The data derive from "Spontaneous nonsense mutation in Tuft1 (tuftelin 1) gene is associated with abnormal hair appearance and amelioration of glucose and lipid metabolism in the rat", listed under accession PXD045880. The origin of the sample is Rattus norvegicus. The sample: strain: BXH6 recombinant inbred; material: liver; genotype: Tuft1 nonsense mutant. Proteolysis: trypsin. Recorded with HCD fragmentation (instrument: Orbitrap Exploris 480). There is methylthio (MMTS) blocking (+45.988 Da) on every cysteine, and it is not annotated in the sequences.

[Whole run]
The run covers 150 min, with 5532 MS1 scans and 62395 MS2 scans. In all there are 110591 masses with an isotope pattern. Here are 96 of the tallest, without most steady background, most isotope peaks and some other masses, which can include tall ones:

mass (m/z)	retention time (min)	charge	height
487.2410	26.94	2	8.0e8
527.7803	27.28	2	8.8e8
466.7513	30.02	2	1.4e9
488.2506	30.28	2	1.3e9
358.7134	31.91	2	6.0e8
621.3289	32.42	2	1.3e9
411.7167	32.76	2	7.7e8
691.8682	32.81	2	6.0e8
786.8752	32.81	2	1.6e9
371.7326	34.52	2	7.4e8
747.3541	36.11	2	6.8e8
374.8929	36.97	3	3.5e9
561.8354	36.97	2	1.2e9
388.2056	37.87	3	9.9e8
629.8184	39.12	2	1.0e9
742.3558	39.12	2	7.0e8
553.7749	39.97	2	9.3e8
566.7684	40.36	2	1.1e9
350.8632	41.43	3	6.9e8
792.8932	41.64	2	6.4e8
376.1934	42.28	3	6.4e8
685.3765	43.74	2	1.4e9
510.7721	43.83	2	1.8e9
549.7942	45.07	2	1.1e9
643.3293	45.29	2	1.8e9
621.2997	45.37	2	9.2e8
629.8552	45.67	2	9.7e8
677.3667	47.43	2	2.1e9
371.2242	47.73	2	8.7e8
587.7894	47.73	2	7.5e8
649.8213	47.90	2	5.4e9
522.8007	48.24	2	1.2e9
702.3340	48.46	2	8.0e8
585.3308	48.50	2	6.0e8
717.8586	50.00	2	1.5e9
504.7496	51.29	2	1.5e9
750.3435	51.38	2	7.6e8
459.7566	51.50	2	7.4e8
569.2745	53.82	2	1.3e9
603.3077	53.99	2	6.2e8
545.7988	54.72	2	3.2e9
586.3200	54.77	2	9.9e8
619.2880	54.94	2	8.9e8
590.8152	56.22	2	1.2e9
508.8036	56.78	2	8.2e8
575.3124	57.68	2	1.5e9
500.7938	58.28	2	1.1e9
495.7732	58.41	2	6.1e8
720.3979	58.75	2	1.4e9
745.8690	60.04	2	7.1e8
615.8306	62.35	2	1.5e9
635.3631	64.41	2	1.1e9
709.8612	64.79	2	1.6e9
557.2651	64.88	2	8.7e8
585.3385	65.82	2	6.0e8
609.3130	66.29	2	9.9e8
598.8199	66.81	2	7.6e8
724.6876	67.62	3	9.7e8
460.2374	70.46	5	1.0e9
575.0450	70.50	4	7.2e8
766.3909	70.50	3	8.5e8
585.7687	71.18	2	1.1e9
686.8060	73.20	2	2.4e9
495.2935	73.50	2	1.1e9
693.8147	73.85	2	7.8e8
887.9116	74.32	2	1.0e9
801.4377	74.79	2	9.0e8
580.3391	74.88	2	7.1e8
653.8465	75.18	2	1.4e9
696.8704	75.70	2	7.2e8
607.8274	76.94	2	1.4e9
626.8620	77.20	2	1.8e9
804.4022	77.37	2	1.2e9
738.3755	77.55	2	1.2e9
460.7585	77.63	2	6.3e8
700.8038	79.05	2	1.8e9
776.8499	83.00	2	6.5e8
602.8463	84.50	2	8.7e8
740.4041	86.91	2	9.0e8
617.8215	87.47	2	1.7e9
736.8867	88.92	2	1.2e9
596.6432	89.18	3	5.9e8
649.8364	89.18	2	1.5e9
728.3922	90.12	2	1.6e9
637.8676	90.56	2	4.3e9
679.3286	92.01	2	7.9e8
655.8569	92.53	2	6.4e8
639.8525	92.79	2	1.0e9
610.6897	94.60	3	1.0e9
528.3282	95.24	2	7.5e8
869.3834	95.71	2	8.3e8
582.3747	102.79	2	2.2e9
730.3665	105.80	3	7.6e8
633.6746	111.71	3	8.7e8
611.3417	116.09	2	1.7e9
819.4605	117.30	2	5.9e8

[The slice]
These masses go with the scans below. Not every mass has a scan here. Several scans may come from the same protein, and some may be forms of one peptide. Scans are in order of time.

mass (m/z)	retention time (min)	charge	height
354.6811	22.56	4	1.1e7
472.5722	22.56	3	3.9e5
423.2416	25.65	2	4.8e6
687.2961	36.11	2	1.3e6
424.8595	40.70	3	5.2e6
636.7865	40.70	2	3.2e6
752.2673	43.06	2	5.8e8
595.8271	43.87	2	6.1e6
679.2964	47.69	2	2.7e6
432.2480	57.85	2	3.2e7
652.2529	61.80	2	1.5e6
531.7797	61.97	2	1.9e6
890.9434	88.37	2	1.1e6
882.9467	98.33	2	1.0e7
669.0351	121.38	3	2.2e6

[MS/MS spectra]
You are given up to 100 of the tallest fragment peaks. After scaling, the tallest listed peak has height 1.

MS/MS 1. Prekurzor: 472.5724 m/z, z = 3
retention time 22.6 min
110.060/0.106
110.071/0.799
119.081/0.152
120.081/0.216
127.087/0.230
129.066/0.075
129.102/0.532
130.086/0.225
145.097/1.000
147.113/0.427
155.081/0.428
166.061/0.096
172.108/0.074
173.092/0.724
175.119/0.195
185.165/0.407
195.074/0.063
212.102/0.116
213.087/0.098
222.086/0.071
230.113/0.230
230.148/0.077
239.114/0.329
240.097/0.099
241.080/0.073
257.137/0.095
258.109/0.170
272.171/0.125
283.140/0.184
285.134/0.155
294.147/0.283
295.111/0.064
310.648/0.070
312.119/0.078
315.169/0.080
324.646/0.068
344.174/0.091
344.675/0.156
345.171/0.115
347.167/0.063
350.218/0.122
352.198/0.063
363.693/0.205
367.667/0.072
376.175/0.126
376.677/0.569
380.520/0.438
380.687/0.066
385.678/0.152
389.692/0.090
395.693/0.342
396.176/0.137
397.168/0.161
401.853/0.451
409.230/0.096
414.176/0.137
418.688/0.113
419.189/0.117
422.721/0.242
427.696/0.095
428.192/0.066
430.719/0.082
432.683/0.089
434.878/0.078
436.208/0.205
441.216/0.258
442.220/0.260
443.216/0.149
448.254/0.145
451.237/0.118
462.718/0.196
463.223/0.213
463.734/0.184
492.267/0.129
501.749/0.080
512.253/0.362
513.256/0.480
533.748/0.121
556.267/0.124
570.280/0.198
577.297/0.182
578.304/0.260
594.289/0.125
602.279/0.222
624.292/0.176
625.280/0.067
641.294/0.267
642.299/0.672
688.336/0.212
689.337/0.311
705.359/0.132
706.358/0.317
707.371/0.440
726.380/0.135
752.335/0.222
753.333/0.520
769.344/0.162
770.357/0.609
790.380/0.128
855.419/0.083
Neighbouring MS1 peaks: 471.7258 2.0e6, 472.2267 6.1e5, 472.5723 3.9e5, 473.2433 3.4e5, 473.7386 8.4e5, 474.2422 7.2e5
Possible identities:
* LVHFEPHM(ox)HPR: probable
From: RCG20363, isoform CRA_a (Mtarc1, A6JGP5)
Ions assigned:
110.071	immonium H
401.853	y_9+++
185.165	a_2
395.693	y_6++
602.279	y_9++
120.081	immonium F
363.693	y_6-CH4SO++
570.280	y_9-CH4SO++
175.119	y_1
726.380	y_6-CH4SO
492.267	y_4-CH4SO
790.380	y_6
272.171	y_2
556.267	y_4
350.218	b_3
533.748	y_8++
451.237	precursor-CH4SO+++
409.230	y_3
855.419	y_7-CH4SO
315.169	y_5-CH4SO++
501.749	y_8-CH4SO++
434.878	y_10+++
347.167	y_5++

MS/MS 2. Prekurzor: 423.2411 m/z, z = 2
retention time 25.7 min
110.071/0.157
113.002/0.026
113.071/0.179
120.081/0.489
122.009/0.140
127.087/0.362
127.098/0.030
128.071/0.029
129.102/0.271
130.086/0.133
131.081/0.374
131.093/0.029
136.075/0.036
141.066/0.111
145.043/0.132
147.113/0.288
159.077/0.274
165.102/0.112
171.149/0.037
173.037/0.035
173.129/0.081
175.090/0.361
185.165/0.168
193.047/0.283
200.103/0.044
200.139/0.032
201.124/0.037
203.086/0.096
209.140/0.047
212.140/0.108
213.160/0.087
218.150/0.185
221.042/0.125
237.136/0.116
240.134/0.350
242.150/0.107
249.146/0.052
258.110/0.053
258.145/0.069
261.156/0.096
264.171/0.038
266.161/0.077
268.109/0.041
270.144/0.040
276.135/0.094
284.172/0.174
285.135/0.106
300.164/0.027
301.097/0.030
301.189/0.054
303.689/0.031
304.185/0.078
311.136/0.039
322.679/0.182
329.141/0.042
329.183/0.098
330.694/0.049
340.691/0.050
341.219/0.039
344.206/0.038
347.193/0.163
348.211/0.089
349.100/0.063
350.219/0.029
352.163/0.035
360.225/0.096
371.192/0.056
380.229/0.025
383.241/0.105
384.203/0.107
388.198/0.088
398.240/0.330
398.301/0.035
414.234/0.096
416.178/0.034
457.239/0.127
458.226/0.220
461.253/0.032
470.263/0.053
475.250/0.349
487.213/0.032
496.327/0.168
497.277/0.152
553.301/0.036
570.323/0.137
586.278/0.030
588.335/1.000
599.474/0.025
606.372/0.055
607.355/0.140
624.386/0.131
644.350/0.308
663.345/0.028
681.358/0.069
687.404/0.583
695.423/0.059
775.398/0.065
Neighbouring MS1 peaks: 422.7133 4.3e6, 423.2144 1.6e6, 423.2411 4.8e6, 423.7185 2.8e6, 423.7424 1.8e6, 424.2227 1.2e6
Possible identities:
* GTVLQEAK: probable
From: Scavenger receptor class B member 1 (Scarb1, P97943)
Ions assigned:
588.335	y_5
687.404	y_6
131.081	a_2
240.134	b_3-H2O
475.250	y_4
147.113	y_1
159.077	b_2
129.102	y_1-H2O
458.226	y_4-NH3
218.150	y_2
347.193	y_3
570.323	y_5-H2O
130.086	y_1-NH3
457.239	y_4-H2O
141.066	b_2-H2O
329.183	y_3-H2O
414.234	precursor-H2O++
258.145	b_3
681.358	b_7-H2O
371.192	internal LQE
470.263	internal VLQE
341.219	internal VLQ
344.206	y_6++
201.124	y_2-NH3
200.139	y_2-H2O

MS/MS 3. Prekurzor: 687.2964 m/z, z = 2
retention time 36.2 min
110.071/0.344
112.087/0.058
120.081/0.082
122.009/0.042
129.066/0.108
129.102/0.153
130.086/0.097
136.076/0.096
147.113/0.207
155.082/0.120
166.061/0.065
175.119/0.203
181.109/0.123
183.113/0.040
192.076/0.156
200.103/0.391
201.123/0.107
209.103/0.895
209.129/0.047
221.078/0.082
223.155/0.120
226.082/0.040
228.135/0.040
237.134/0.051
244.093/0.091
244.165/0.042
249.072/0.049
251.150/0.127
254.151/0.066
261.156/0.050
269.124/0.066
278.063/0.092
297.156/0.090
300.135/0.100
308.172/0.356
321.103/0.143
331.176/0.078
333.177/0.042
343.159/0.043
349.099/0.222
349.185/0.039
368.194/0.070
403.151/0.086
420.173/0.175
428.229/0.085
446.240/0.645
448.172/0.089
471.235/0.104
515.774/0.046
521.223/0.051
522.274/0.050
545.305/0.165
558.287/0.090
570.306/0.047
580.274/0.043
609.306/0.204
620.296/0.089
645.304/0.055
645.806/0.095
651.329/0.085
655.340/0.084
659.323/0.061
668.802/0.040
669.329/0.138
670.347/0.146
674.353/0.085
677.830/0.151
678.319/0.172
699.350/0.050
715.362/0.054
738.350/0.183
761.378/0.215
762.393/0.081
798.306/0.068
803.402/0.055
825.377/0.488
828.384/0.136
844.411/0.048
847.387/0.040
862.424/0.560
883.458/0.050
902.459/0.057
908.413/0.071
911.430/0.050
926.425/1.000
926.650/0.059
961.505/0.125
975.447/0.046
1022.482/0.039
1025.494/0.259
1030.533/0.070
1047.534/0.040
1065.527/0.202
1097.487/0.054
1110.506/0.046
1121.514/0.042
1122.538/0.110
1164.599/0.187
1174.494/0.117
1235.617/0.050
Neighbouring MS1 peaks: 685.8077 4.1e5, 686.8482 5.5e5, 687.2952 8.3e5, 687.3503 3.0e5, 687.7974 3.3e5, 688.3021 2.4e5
Possible identities:
* AGACVTSESTVM(ox)R: confident
From: Selenoprotein O (Selenoo, B2GVA1)
Ions assigned:
926.425	y_8
862.424	y_8-CH4SO
825.377	y_7
200.103	b_3
1025.494	y_9
349.099	b_4
761.378	y_7-CH4SO
609.306	y_5
175.119	y_1
738.350	y_6
420.173	a_5
545.305	y_5-CH4SO
321.103	a_4
1174.494	y_10
129.066	b_2
278.063	internal GAC
448.172	b_5
908.413	y_8-H2O
112.087	immonium R-NH3
522.274	y_4

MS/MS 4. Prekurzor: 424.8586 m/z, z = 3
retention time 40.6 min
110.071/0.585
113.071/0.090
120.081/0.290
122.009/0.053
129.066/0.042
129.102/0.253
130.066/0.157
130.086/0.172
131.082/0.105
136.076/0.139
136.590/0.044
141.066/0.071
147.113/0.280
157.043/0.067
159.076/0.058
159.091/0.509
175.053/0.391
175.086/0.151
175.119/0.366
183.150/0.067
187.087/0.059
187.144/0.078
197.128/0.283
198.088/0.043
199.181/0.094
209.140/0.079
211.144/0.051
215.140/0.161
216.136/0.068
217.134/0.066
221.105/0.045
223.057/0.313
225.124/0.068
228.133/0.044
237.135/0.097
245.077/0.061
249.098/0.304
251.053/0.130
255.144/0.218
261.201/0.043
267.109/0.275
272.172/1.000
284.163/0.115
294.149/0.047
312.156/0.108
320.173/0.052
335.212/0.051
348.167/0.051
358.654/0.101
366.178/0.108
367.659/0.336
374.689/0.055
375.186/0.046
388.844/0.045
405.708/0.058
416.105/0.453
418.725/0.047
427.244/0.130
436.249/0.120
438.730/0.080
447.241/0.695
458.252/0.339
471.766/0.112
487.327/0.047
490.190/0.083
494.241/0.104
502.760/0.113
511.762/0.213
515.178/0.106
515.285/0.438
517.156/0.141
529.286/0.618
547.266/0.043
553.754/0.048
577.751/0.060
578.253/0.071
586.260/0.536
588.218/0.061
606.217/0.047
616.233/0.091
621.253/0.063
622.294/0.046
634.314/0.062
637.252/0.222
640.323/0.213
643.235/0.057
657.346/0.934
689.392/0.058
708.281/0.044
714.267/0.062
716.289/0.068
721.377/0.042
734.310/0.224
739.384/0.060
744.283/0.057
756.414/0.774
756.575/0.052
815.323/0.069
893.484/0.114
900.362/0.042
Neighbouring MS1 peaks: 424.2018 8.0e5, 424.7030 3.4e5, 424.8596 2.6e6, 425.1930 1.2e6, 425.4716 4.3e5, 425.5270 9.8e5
Possible identities:
* TCEHVQAWPR: confident
From: Cytochrome P450 1A2 (Cyp1a2, P04799)
Ions assigned:
272.172	y_2
657.346	y_5
756.414	y_6
447.241	y_7++
529.286	y_4
110.071	immonium H
586.260	y_9++
159.091	immonium W
416.105	internal CEH
175.119	y_1
458.252	y_3
223.057	a_2
249.098	internal EH-H2O
267.109	internal EH
255.144	y_2-NH3
511.762	y_8++
640.323	y_5-NH3
517.156	b_4
251.053	b_2
893.484	y_7
502.760	y_8-H2O++
366.178	internal EHV
515.178	internal CEHV
237.135	internal HV
438.730	y_7-NH3++
209.140	internal HV-CO
578.253	y_9-NH3++ M+1
815.323	b_7
716.289	a_6
577.751	y_9-NH3++
739.384	y_6-NH3
744.283	b_6
348.167	internal EHV-H2O
228.133	internal VQ
136.590	y_2++

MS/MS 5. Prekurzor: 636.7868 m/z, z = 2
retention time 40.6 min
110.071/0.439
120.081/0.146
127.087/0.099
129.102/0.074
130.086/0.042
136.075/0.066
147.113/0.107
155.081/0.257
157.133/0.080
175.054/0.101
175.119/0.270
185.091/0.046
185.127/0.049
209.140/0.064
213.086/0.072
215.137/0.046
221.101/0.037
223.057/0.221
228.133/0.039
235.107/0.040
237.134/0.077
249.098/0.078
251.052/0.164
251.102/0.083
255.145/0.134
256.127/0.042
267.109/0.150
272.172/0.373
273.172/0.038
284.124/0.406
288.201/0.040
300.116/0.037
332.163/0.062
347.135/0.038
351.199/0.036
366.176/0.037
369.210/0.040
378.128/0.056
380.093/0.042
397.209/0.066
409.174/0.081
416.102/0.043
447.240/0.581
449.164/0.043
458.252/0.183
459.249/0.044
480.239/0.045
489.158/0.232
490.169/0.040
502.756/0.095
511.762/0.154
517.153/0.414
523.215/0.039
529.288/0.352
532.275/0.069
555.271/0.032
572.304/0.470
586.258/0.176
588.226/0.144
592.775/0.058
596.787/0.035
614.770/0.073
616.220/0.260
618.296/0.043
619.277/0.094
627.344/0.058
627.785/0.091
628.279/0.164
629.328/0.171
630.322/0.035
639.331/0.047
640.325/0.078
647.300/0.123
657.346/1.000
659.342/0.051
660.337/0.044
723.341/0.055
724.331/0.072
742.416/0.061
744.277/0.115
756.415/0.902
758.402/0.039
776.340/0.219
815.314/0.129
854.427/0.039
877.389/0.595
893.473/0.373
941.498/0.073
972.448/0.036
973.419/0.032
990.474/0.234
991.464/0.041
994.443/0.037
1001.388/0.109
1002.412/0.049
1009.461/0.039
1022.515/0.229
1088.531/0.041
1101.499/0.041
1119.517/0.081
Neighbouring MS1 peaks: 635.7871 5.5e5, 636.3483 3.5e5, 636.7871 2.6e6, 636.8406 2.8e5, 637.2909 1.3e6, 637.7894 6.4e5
The same neutral mass as scan 4, in a different charge state and at about the same time. The peaks in common include scan 4's y_3, y_4, y_5, y_6, y_7, y_7++, y_8++ and y_9++.
Possible identities:
* TCEHVQAWPR: confident
From: Cytochrome P450 1A2 (Cyp1a2, P04799)
Ions assigned:
657.346	y_5
756.415	y_6
447.240	y_7++
110.071	immonium H
517.153	b_4
893.473	y_7
272.172	y_2
529.288	y_4
175.119	y_1
616.220	b_5
489.158	a_4
1022.515	y_8
223.057	a_2
458.252	y_3
586.258	y_9++
251.052	b_2
511.762	y_8++
267.109	internal EH
588.226	a_5
255.145	y_2-NH3
815.314	b_7
744.277	b_6
1001.388	b_8
502.756	y_8-H2O++
627.785	precursor-H2O++
640.325	y_5-NH3
249.098	internal EH-H2O
237.134	internal HV
209.140	internal HV-CO
380.093	b_3
228.133	internal VQ
366.176	internal EHV
Apparently also in the isolation window: FDDAVVQSDM(ox)K, charge 2, m/z 635.78; its peaks: y_1 147.113, b_3 378.128, y_3 409.174, b_4 449.164, b_6 647.300

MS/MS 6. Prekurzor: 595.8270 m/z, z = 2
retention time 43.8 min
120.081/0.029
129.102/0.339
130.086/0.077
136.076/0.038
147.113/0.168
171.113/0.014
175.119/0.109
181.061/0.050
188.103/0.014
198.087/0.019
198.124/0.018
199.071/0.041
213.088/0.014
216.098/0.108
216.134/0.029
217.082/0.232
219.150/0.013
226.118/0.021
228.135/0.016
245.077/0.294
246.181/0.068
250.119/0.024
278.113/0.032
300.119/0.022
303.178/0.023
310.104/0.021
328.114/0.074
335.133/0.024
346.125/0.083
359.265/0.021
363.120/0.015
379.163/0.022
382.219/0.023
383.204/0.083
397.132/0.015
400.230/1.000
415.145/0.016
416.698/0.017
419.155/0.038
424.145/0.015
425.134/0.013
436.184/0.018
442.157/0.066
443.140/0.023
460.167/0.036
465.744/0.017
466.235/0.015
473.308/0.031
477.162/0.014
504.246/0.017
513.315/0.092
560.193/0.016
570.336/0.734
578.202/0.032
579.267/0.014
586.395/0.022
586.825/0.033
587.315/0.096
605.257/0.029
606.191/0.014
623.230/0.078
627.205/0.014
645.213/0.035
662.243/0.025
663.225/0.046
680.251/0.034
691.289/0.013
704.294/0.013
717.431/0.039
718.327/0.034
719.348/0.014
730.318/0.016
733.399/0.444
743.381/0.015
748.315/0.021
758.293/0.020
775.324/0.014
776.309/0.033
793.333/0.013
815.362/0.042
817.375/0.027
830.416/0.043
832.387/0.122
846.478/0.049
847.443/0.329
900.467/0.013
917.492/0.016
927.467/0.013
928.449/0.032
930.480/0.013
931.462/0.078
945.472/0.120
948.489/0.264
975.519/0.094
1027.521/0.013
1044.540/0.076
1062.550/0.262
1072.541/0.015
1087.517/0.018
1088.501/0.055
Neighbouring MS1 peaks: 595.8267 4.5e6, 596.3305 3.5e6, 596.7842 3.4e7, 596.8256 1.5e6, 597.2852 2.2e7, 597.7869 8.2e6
Possible identities:
* KSEEMLNLVK: confident
From: Cytochrome P450 1A2 (Cyp1a2, P04799)
Ions assigned:
129.102	y_1-H2O
1062.550	y_9
147.113	y_1
832.387	b_7
945.472	b_8
587.315	precursor-NH3++
975.519	y_8
130.086	y_1-NH3
1044.540	b_9
246.181	y_2
846.478	y_7
815.362	b_7-NH3
717.431	y_6
586.825	precursor-H2O++
928.449	b_8-NH3
473.308	y_4
605.257	b_5
216.134	b_2
586.395	y_5
359.265	y_3
198.124	b_2-H2O
416.698	b_7++
477.162	internal SEEM
1027.521	b_9-NH3
927.467	b_8-H2O
Apparently also in the isolation window: DETNYGIPQR, charge 2, m/z 596.78; its peaks: y_1 175.119, b_2 245.077, y_2 303.178, b_3 346.125, y_3 400.230, b_4 460.167, y_4 513.315, y_5 570.336, b_5 623.230, b_6 680.251, y_6 733.399, b_7 793.333, y_7 847.443, y_8 948.489

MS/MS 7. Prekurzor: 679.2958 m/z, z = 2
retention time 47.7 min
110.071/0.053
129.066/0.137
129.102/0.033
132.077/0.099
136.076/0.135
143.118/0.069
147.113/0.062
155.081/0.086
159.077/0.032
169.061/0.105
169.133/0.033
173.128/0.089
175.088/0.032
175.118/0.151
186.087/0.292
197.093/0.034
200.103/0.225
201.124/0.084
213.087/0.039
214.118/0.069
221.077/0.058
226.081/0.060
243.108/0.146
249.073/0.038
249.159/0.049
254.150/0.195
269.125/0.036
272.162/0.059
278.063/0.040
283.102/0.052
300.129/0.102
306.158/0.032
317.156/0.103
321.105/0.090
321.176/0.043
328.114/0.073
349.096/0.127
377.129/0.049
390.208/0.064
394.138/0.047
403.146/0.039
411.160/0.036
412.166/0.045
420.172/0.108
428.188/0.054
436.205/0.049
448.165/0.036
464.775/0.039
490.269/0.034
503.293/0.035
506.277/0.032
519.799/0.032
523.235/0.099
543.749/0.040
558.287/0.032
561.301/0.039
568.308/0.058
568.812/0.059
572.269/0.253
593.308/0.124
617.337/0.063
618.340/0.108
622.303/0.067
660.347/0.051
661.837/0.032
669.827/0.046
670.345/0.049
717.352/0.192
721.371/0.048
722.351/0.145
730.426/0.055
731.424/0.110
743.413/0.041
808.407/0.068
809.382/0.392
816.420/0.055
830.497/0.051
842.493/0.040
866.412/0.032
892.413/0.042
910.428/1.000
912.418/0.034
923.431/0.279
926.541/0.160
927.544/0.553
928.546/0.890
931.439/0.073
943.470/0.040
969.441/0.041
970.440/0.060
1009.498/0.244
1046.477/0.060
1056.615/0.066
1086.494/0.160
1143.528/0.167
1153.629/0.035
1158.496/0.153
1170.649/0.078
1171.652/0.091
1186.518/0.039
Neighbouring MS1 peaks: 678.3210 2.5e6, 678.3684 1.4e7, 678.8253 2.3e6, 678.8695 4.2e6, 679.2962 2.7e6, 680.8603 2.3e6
Against scan 3, this peptide measures about 16.00 Da lighter. The peaks in common include scan 3's b_2, b_3, b_4, b_5 and y_1. Moved by the same mass: that scan's y_4 to 506.277, y_5 to 593.308, y_6 to 722.351, y_7 to 809.382, y_8 to 910.428.
Possible identities:
* AGACVTSESTVMR: probable
From: Selenoprotein O (Selenoo, B2GVA1)
Ions assigned:
910.428	y_8
809.382	y_7
1009.498	y_9
200.103	b_3
1158.496	y_10
175.118	y_1
722.351	y_6
129.066	b_2
349.096	b_4
593.308	y_5
420.172	a_5
321.105	a_4
377.129	internal GACV
892.413	y_8-H2O
278.063	internal GAC
448.165	b_5
506.277	y_4
306.158	y_2

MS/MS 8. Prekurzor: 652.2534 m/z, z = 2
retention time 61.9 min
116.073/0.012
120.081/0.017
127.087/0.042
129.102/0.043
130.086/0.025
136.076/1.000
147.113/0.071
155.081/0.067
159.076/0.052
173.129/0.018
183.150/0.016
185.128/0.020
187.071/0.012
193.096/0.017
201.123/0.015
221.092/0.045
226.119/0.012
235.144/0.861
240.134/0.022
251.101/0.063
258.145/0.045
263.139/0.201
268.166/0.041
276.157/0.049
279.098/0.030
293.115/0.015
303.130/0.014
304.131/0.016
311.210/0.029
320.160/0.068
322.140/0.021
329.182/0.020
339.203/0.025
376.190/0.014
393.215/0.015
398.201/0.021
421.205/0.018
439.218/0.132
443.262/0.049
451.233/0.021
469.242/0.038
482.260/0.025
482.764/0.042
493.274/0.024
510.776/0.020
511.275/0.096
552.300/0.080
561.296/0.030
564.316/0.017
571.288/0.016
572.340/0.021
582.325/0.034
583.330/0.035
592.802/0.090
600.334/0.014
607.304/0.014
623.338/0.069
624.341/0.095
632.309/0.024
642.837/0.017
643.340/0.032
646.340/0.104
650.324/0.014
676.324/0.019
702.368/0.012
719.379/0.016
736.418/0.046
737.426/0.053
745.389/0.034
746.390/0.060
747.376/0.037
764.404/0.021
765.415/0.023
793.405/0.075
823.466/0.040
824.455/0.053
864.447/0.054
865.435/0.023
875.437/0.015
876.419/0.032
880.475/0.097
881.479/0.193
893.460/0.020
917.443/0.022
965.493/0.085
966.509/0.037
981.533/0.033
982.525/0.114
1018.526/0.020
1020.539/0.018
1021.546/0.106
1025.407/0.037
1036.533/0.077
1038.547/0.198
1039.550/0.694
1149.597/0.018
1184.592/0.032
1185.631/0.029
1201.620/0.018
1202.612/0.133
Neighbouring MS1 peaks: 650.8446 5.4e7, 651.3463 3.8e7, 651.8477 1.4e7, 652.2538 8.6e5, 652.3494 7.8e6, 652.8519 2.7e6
Possible identities:
* DYCEADGLSER: probable
From: Band 4.1-like protein 1 (Epb41l1, Q9WTP0)
Ions assigned:
136.076	immonium Y
251.101	a_2
1025.407	y_9
747.376	y_7
876.419	y_8
279.098	b_2
561.296	y_5
676.324	y_6

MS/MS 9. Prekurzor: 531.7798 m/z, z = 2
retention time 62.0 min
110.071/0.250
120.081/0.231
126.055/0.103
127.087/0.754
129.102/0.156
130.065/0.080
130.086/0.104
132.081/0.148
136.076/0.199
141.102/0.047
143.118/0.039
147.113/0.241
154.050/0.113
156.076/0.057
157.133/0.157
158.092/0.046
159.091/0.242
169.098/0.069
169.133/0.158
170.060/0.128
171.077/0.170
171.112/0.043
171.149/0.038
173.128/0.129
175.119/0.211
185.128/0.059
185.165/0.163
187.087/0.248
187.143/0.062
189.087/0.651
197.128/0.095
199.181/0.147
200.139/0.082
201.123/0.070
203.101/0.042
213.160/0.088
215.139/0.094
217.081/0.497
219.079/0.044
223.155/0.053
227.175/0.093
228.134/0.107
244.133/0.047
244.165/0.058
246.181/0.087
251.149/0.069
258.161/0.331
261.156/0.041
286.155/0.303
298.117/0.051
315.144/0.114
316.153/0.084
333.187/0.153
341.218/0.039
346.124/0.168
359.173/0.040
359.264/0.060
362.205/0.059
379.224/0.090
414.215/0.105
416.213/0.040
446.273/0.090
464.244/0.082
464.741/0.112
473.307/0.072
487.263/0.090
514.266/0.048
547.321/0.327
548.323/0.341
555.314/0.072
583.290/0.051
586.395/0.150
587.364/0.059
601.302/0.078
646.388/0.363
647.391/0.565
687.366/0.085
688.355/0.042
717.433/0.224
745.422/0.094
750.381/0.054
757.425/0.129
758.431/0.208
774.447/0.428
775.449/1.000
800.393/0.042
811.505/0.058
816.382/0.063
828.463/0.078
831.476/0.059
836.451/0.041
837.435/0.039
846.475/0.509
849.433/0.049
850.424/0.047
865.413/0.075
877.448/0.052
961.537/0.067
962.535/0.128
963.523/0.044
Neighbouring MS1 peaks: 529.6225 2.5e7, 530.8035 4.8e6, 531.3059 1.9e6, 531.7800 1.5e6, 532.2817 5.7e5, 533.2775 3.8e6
Against scan 6, the neutral mass is about 128.09 Da lighter. The peaks in common include scan 6's y_1, y_2, y_3, y_4, y_5, y_6 and y_7.
Possible identities:
* SEEMLNLVK: confident
From: Cytochrome P450 1A2 (Cyp1a2, P04799)
Ions assigned:
189.087	a_2
846.475	y_7
217.081	b_2
147.113	y_1
717.433	y_6
346.124	b_3
129.102	y_1-H2O
586.395	y_5
130.086	y_1-NH3
246.181	y_2
828.463	y_7-H2O
473.307	y_4
359.264	y_3

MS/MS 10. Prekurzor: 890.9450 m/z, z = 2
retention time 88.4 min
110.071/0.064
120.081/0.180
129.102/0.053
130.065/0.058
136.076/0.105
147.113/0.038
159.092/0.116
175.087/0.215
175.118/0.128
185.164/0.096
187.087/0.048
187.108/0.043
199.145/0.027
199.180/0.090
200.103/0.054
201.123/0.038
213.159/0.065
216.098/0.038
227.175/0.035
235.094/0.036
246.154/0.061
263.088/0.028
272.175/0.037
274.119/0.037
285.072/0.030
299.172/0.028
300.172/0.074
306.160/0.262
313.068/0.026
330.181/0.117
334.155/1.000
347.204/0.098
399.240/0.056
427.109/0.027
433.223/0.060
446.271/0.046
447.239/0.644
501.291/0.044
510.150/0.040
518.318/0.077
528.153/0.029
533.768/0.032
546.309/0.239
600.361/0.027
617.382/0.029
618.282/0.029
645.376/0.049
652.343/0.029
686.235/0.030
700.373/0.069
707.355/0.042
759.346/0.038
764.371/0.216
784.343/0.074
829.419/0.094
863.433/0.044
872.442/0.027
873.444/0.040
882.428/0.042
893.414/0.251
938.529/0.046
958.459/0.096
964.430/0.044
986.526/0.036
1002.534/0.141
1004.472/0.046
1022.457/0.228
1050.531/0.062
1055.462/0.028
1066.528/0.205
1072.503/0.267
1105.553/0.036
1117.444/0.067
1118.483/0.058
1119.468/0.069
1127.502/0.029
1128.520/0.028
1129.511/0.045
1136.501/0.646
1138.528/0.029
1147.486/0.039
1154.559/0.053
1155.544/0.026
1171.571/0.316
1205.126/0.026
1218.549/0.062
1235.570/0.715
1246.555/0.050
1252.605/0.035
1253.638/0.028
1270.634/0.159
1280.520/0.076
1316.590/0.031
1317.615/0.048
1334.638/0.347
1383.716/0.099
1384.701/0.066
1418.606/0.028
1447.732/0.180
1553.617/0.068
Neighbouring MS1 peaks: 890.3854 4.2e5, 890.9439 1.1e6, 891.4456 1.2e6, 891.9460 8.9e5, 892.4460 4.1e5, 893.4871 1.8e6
Possible identities:
* FWLVVNEEGNM(ox)VTAR: confident
From: RCG20363, isoform CRA_a (Mtarc1, A6JGP5)
Ions assigned:
334.155	b_2
1235.570	y_11
1136.501	y_10
447.239	b_3
1334.638	y_12
1171.571	y_11-CH4SO
1072.503	y_10-CH4SO
306.160	a_2
893.414	y_8
546.309	b_4
1022.457	y_9
764.371	y_7
120.081	immonium F
1447.732	y_13
1270.634	y_12-CH4SO
175.118	y_1
330.181	y_3-NH3
159.092	immonium W
1383.716	y_13-CH4SO
347.204	y_3
185.164	internal LV-CO
958.459	y_9-CH4SO
829.419	y_8-CH4SO
300.172	internal WL
700.373	y_7-CH4SO
1119.468	y_10-NH3
213.159	internal LV
1218.549	y_11-NH3
246.154	y_2
1118.483	y_10-H2O
399.240	internal WLV
645.376	b_5
446.271	y_4
707.355	y_6
882.428	precursor-NH3++
201.123	internal VT
272.175	internal WL-CO
617.382	a_5
618.282	y_11++
199.145	internal VV

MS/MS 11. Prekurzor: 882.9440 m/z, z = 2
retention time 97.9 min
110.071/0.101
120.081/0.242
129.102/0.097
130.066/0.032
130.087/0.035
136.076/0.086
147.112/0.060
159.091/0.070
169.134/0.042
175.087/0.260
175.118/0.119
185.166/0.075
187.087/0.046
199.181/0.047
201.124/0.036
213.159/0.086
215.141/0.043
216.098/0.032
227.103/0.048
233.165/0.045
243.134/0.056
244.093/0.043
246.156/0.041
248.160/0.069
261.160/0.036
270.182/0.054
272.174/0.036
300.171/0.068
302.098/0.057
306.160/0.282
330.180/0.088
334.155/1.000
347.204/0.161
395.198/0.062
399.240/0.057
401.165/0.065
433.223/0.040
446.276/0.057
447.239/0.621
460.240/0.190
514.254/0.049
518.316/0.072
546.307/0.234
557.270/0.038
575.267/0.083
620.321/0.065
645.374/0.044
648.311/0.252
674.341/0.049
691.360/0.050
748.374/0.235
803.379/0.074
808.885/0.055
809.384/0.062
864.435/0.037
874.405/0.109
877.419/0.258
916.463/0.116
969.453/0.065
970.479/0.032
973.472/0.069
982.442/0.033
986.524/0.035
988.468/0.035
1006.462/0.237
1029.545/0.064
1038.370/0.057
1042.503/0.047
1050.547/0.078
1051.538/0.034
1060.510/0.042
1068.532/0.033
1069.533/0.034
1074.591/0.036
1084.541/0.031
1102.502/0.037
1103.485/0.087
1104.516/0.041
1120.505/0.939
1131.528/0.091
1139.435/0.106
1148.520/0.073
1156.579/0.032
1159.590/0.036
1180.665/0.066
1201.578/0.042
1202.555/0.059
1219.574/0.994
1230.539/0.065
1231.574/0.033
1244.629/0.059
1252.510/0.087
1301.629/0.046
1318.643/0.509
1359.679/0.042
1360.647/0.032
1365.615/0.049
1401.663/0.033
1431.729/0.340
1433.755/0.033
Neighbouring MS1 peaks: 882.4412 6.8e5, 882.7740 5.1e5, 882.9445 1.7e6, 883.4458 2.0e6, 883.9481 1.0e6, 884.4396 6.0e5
Compared with scan 10, this peptide measures about 16.00 Da lighter. Recurring here: that scan's b_2, b_3, b_4, b_5, y_1, y_2, y_3 and y_4. Shifted by that mass: scan 10's y_6 to 691.360, y_7 to 748.374, y_8 to 877.419, y_9 to 1006.462, y_10 to 1120.505.
Possible identities:
* FWLVVNEEGNMVTAR: confident
From: RCG20363, isoform CRA_a (Mtarc1, A6JGP5)
Ions assigned:
334.155	b_2
1219.574	y_11
1120.505	y_10
447.239	b_3
1318.643	y_12
1431.729	y_13
306.160	a_2
877.419	y_8
120.081	immonium F
1006.462	y_9
748.374	y_7
546.307	b_4
347.204	y_3
175.118	y_1
330.180	y_3-NH3
1103.485	y_10-NH3
213.159	internal LV
185.166	internal LV-CO
518.316	a_4
159.091	immonium W
300.171	internal WL
1202.555	y_11-NH3
446.276	y_4
399.240	internal WLV
691.360	y_6
645.374	b_5
244.093	internal NE
246.156	y_2
1102.502	y_10-H2O
201.124	internal VT
272.174	internal WL-CO
1401.663	b_12-NH3
216.098	internal NE-CO

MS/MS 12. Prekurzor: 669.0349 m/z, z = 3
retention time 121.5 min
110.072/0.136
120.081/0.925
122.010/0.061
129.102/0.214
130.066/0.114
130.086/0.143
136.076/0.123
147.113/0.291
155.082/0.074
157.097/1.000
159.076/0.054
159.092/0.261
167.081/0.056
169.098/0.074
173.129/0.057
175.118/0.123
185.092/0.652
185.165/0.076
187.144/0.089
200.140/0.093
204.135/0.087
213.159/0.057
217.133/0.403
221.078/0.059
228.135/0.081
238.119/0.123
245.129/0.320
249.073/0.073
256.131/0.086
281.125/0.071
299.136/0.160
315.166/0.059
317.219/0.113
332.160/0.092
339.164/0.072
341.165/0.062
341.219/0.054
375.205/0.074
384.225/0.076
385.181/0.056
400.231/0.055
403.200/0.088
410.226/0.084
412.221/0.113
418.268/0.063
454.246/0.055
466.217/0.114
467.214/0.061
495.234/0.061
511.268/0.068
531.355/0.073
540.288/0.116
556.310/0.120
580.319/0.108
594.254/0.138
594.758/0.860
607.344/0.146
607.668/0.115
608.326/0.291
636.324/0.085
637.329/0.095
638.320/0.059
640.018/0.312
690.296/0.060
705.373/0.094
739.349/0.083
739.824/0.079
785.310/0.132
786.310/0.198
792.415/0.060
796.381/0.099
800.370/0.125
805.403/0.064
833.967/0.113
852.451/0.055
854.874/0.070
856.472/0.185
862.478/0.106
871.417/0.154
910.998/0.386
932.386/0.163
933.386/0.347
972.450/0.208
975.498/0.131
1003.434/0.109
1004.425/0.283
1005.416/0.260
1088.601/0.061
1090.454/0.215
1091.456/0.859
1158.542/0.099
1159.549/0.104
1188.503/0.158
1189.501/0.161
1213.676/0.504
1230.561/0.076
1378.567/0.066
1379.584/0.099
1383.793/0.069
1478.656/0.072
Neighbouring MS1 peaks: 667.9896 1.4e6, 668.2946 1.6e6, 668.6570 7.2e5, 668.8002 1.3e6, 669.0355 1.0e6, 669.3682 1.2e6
Possible identities:
* SPPGPWGLPFIGHMLTLGK: confident
From: Cytochrome P450 1A2 (Cyp1a2, P04799)
Ions assigned:
157.097	a_2
120.081	immonium F
185.092	b_2
1213.676	y_11
910.998	y_17++
640.018	y_18+++
608.326	internal PGPWGL
147.113	y_1
159.092	immonium W
129.102	y_1-H2O
856.472	y_8
607.344	y_11++
130.086	y_1-NH3
110.072	immonium H
607.668	y_17+++
317.219	y_3
833.967	y_15++
862.478	y_16++
204.135	y_2
531.355	y_5
339.164	b_4
1383.793	y_13
418.268	y_4
495.234	internal PGPWG
792.415	b_8
167.081	b_2-H2O
454.246	internal PWGL
400.231	y_7++

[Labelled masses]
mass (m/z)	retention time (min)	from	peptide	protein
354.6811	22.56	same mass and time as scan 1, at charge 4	LVHFEPHM(ox)HPR	Mtarc1
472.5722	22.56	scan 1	LVHFEPHM(ox)HPR	Mtarc1
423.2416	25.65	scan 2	GTVLQEAK	Scarb1
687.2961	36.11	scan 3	AGACVTSESTVM(ox)R	Selenoo
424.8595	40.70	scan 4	TCEHVQAWPR	Cyp1a2
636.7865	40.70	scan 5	TCEHVQAWPR	Cyp1a2
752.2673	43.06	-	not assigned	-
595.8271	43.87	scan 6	KSEEMLNLVK	Cyp1a2
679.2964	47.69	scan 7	AGACVTSESTVMR	Selenoo
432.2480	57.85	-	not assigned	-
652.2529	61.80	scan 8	DYCEADGLSER	Epb41l1
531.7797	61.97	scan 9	SEEMLNLVK	Cyp1a2
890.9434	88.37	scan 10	FWLVVNEEGNM(ox)VTAR	Mtarc1
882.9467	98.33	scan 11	FWLVVNEEGNMVTAR	Mtarc1
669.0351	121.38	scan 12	SPPGPWGLPFIGHMLTLGK	Cyp1a2

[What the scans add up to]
- Scans 1, 10 and 11: 2 peptides of RCG20363, isoform CRA_a (Mtarc1, A6JGP5). These scans cover residues 96-110 and 183-193 of its 339 residues.
- Scans 4, 5, 6, 9 and 12: 4 peptides of Cytochrome P450 1A2 (Cyp1a2, P04799). These scans cover residues 40-58, 211-220 and 501-510 of its 513 residues.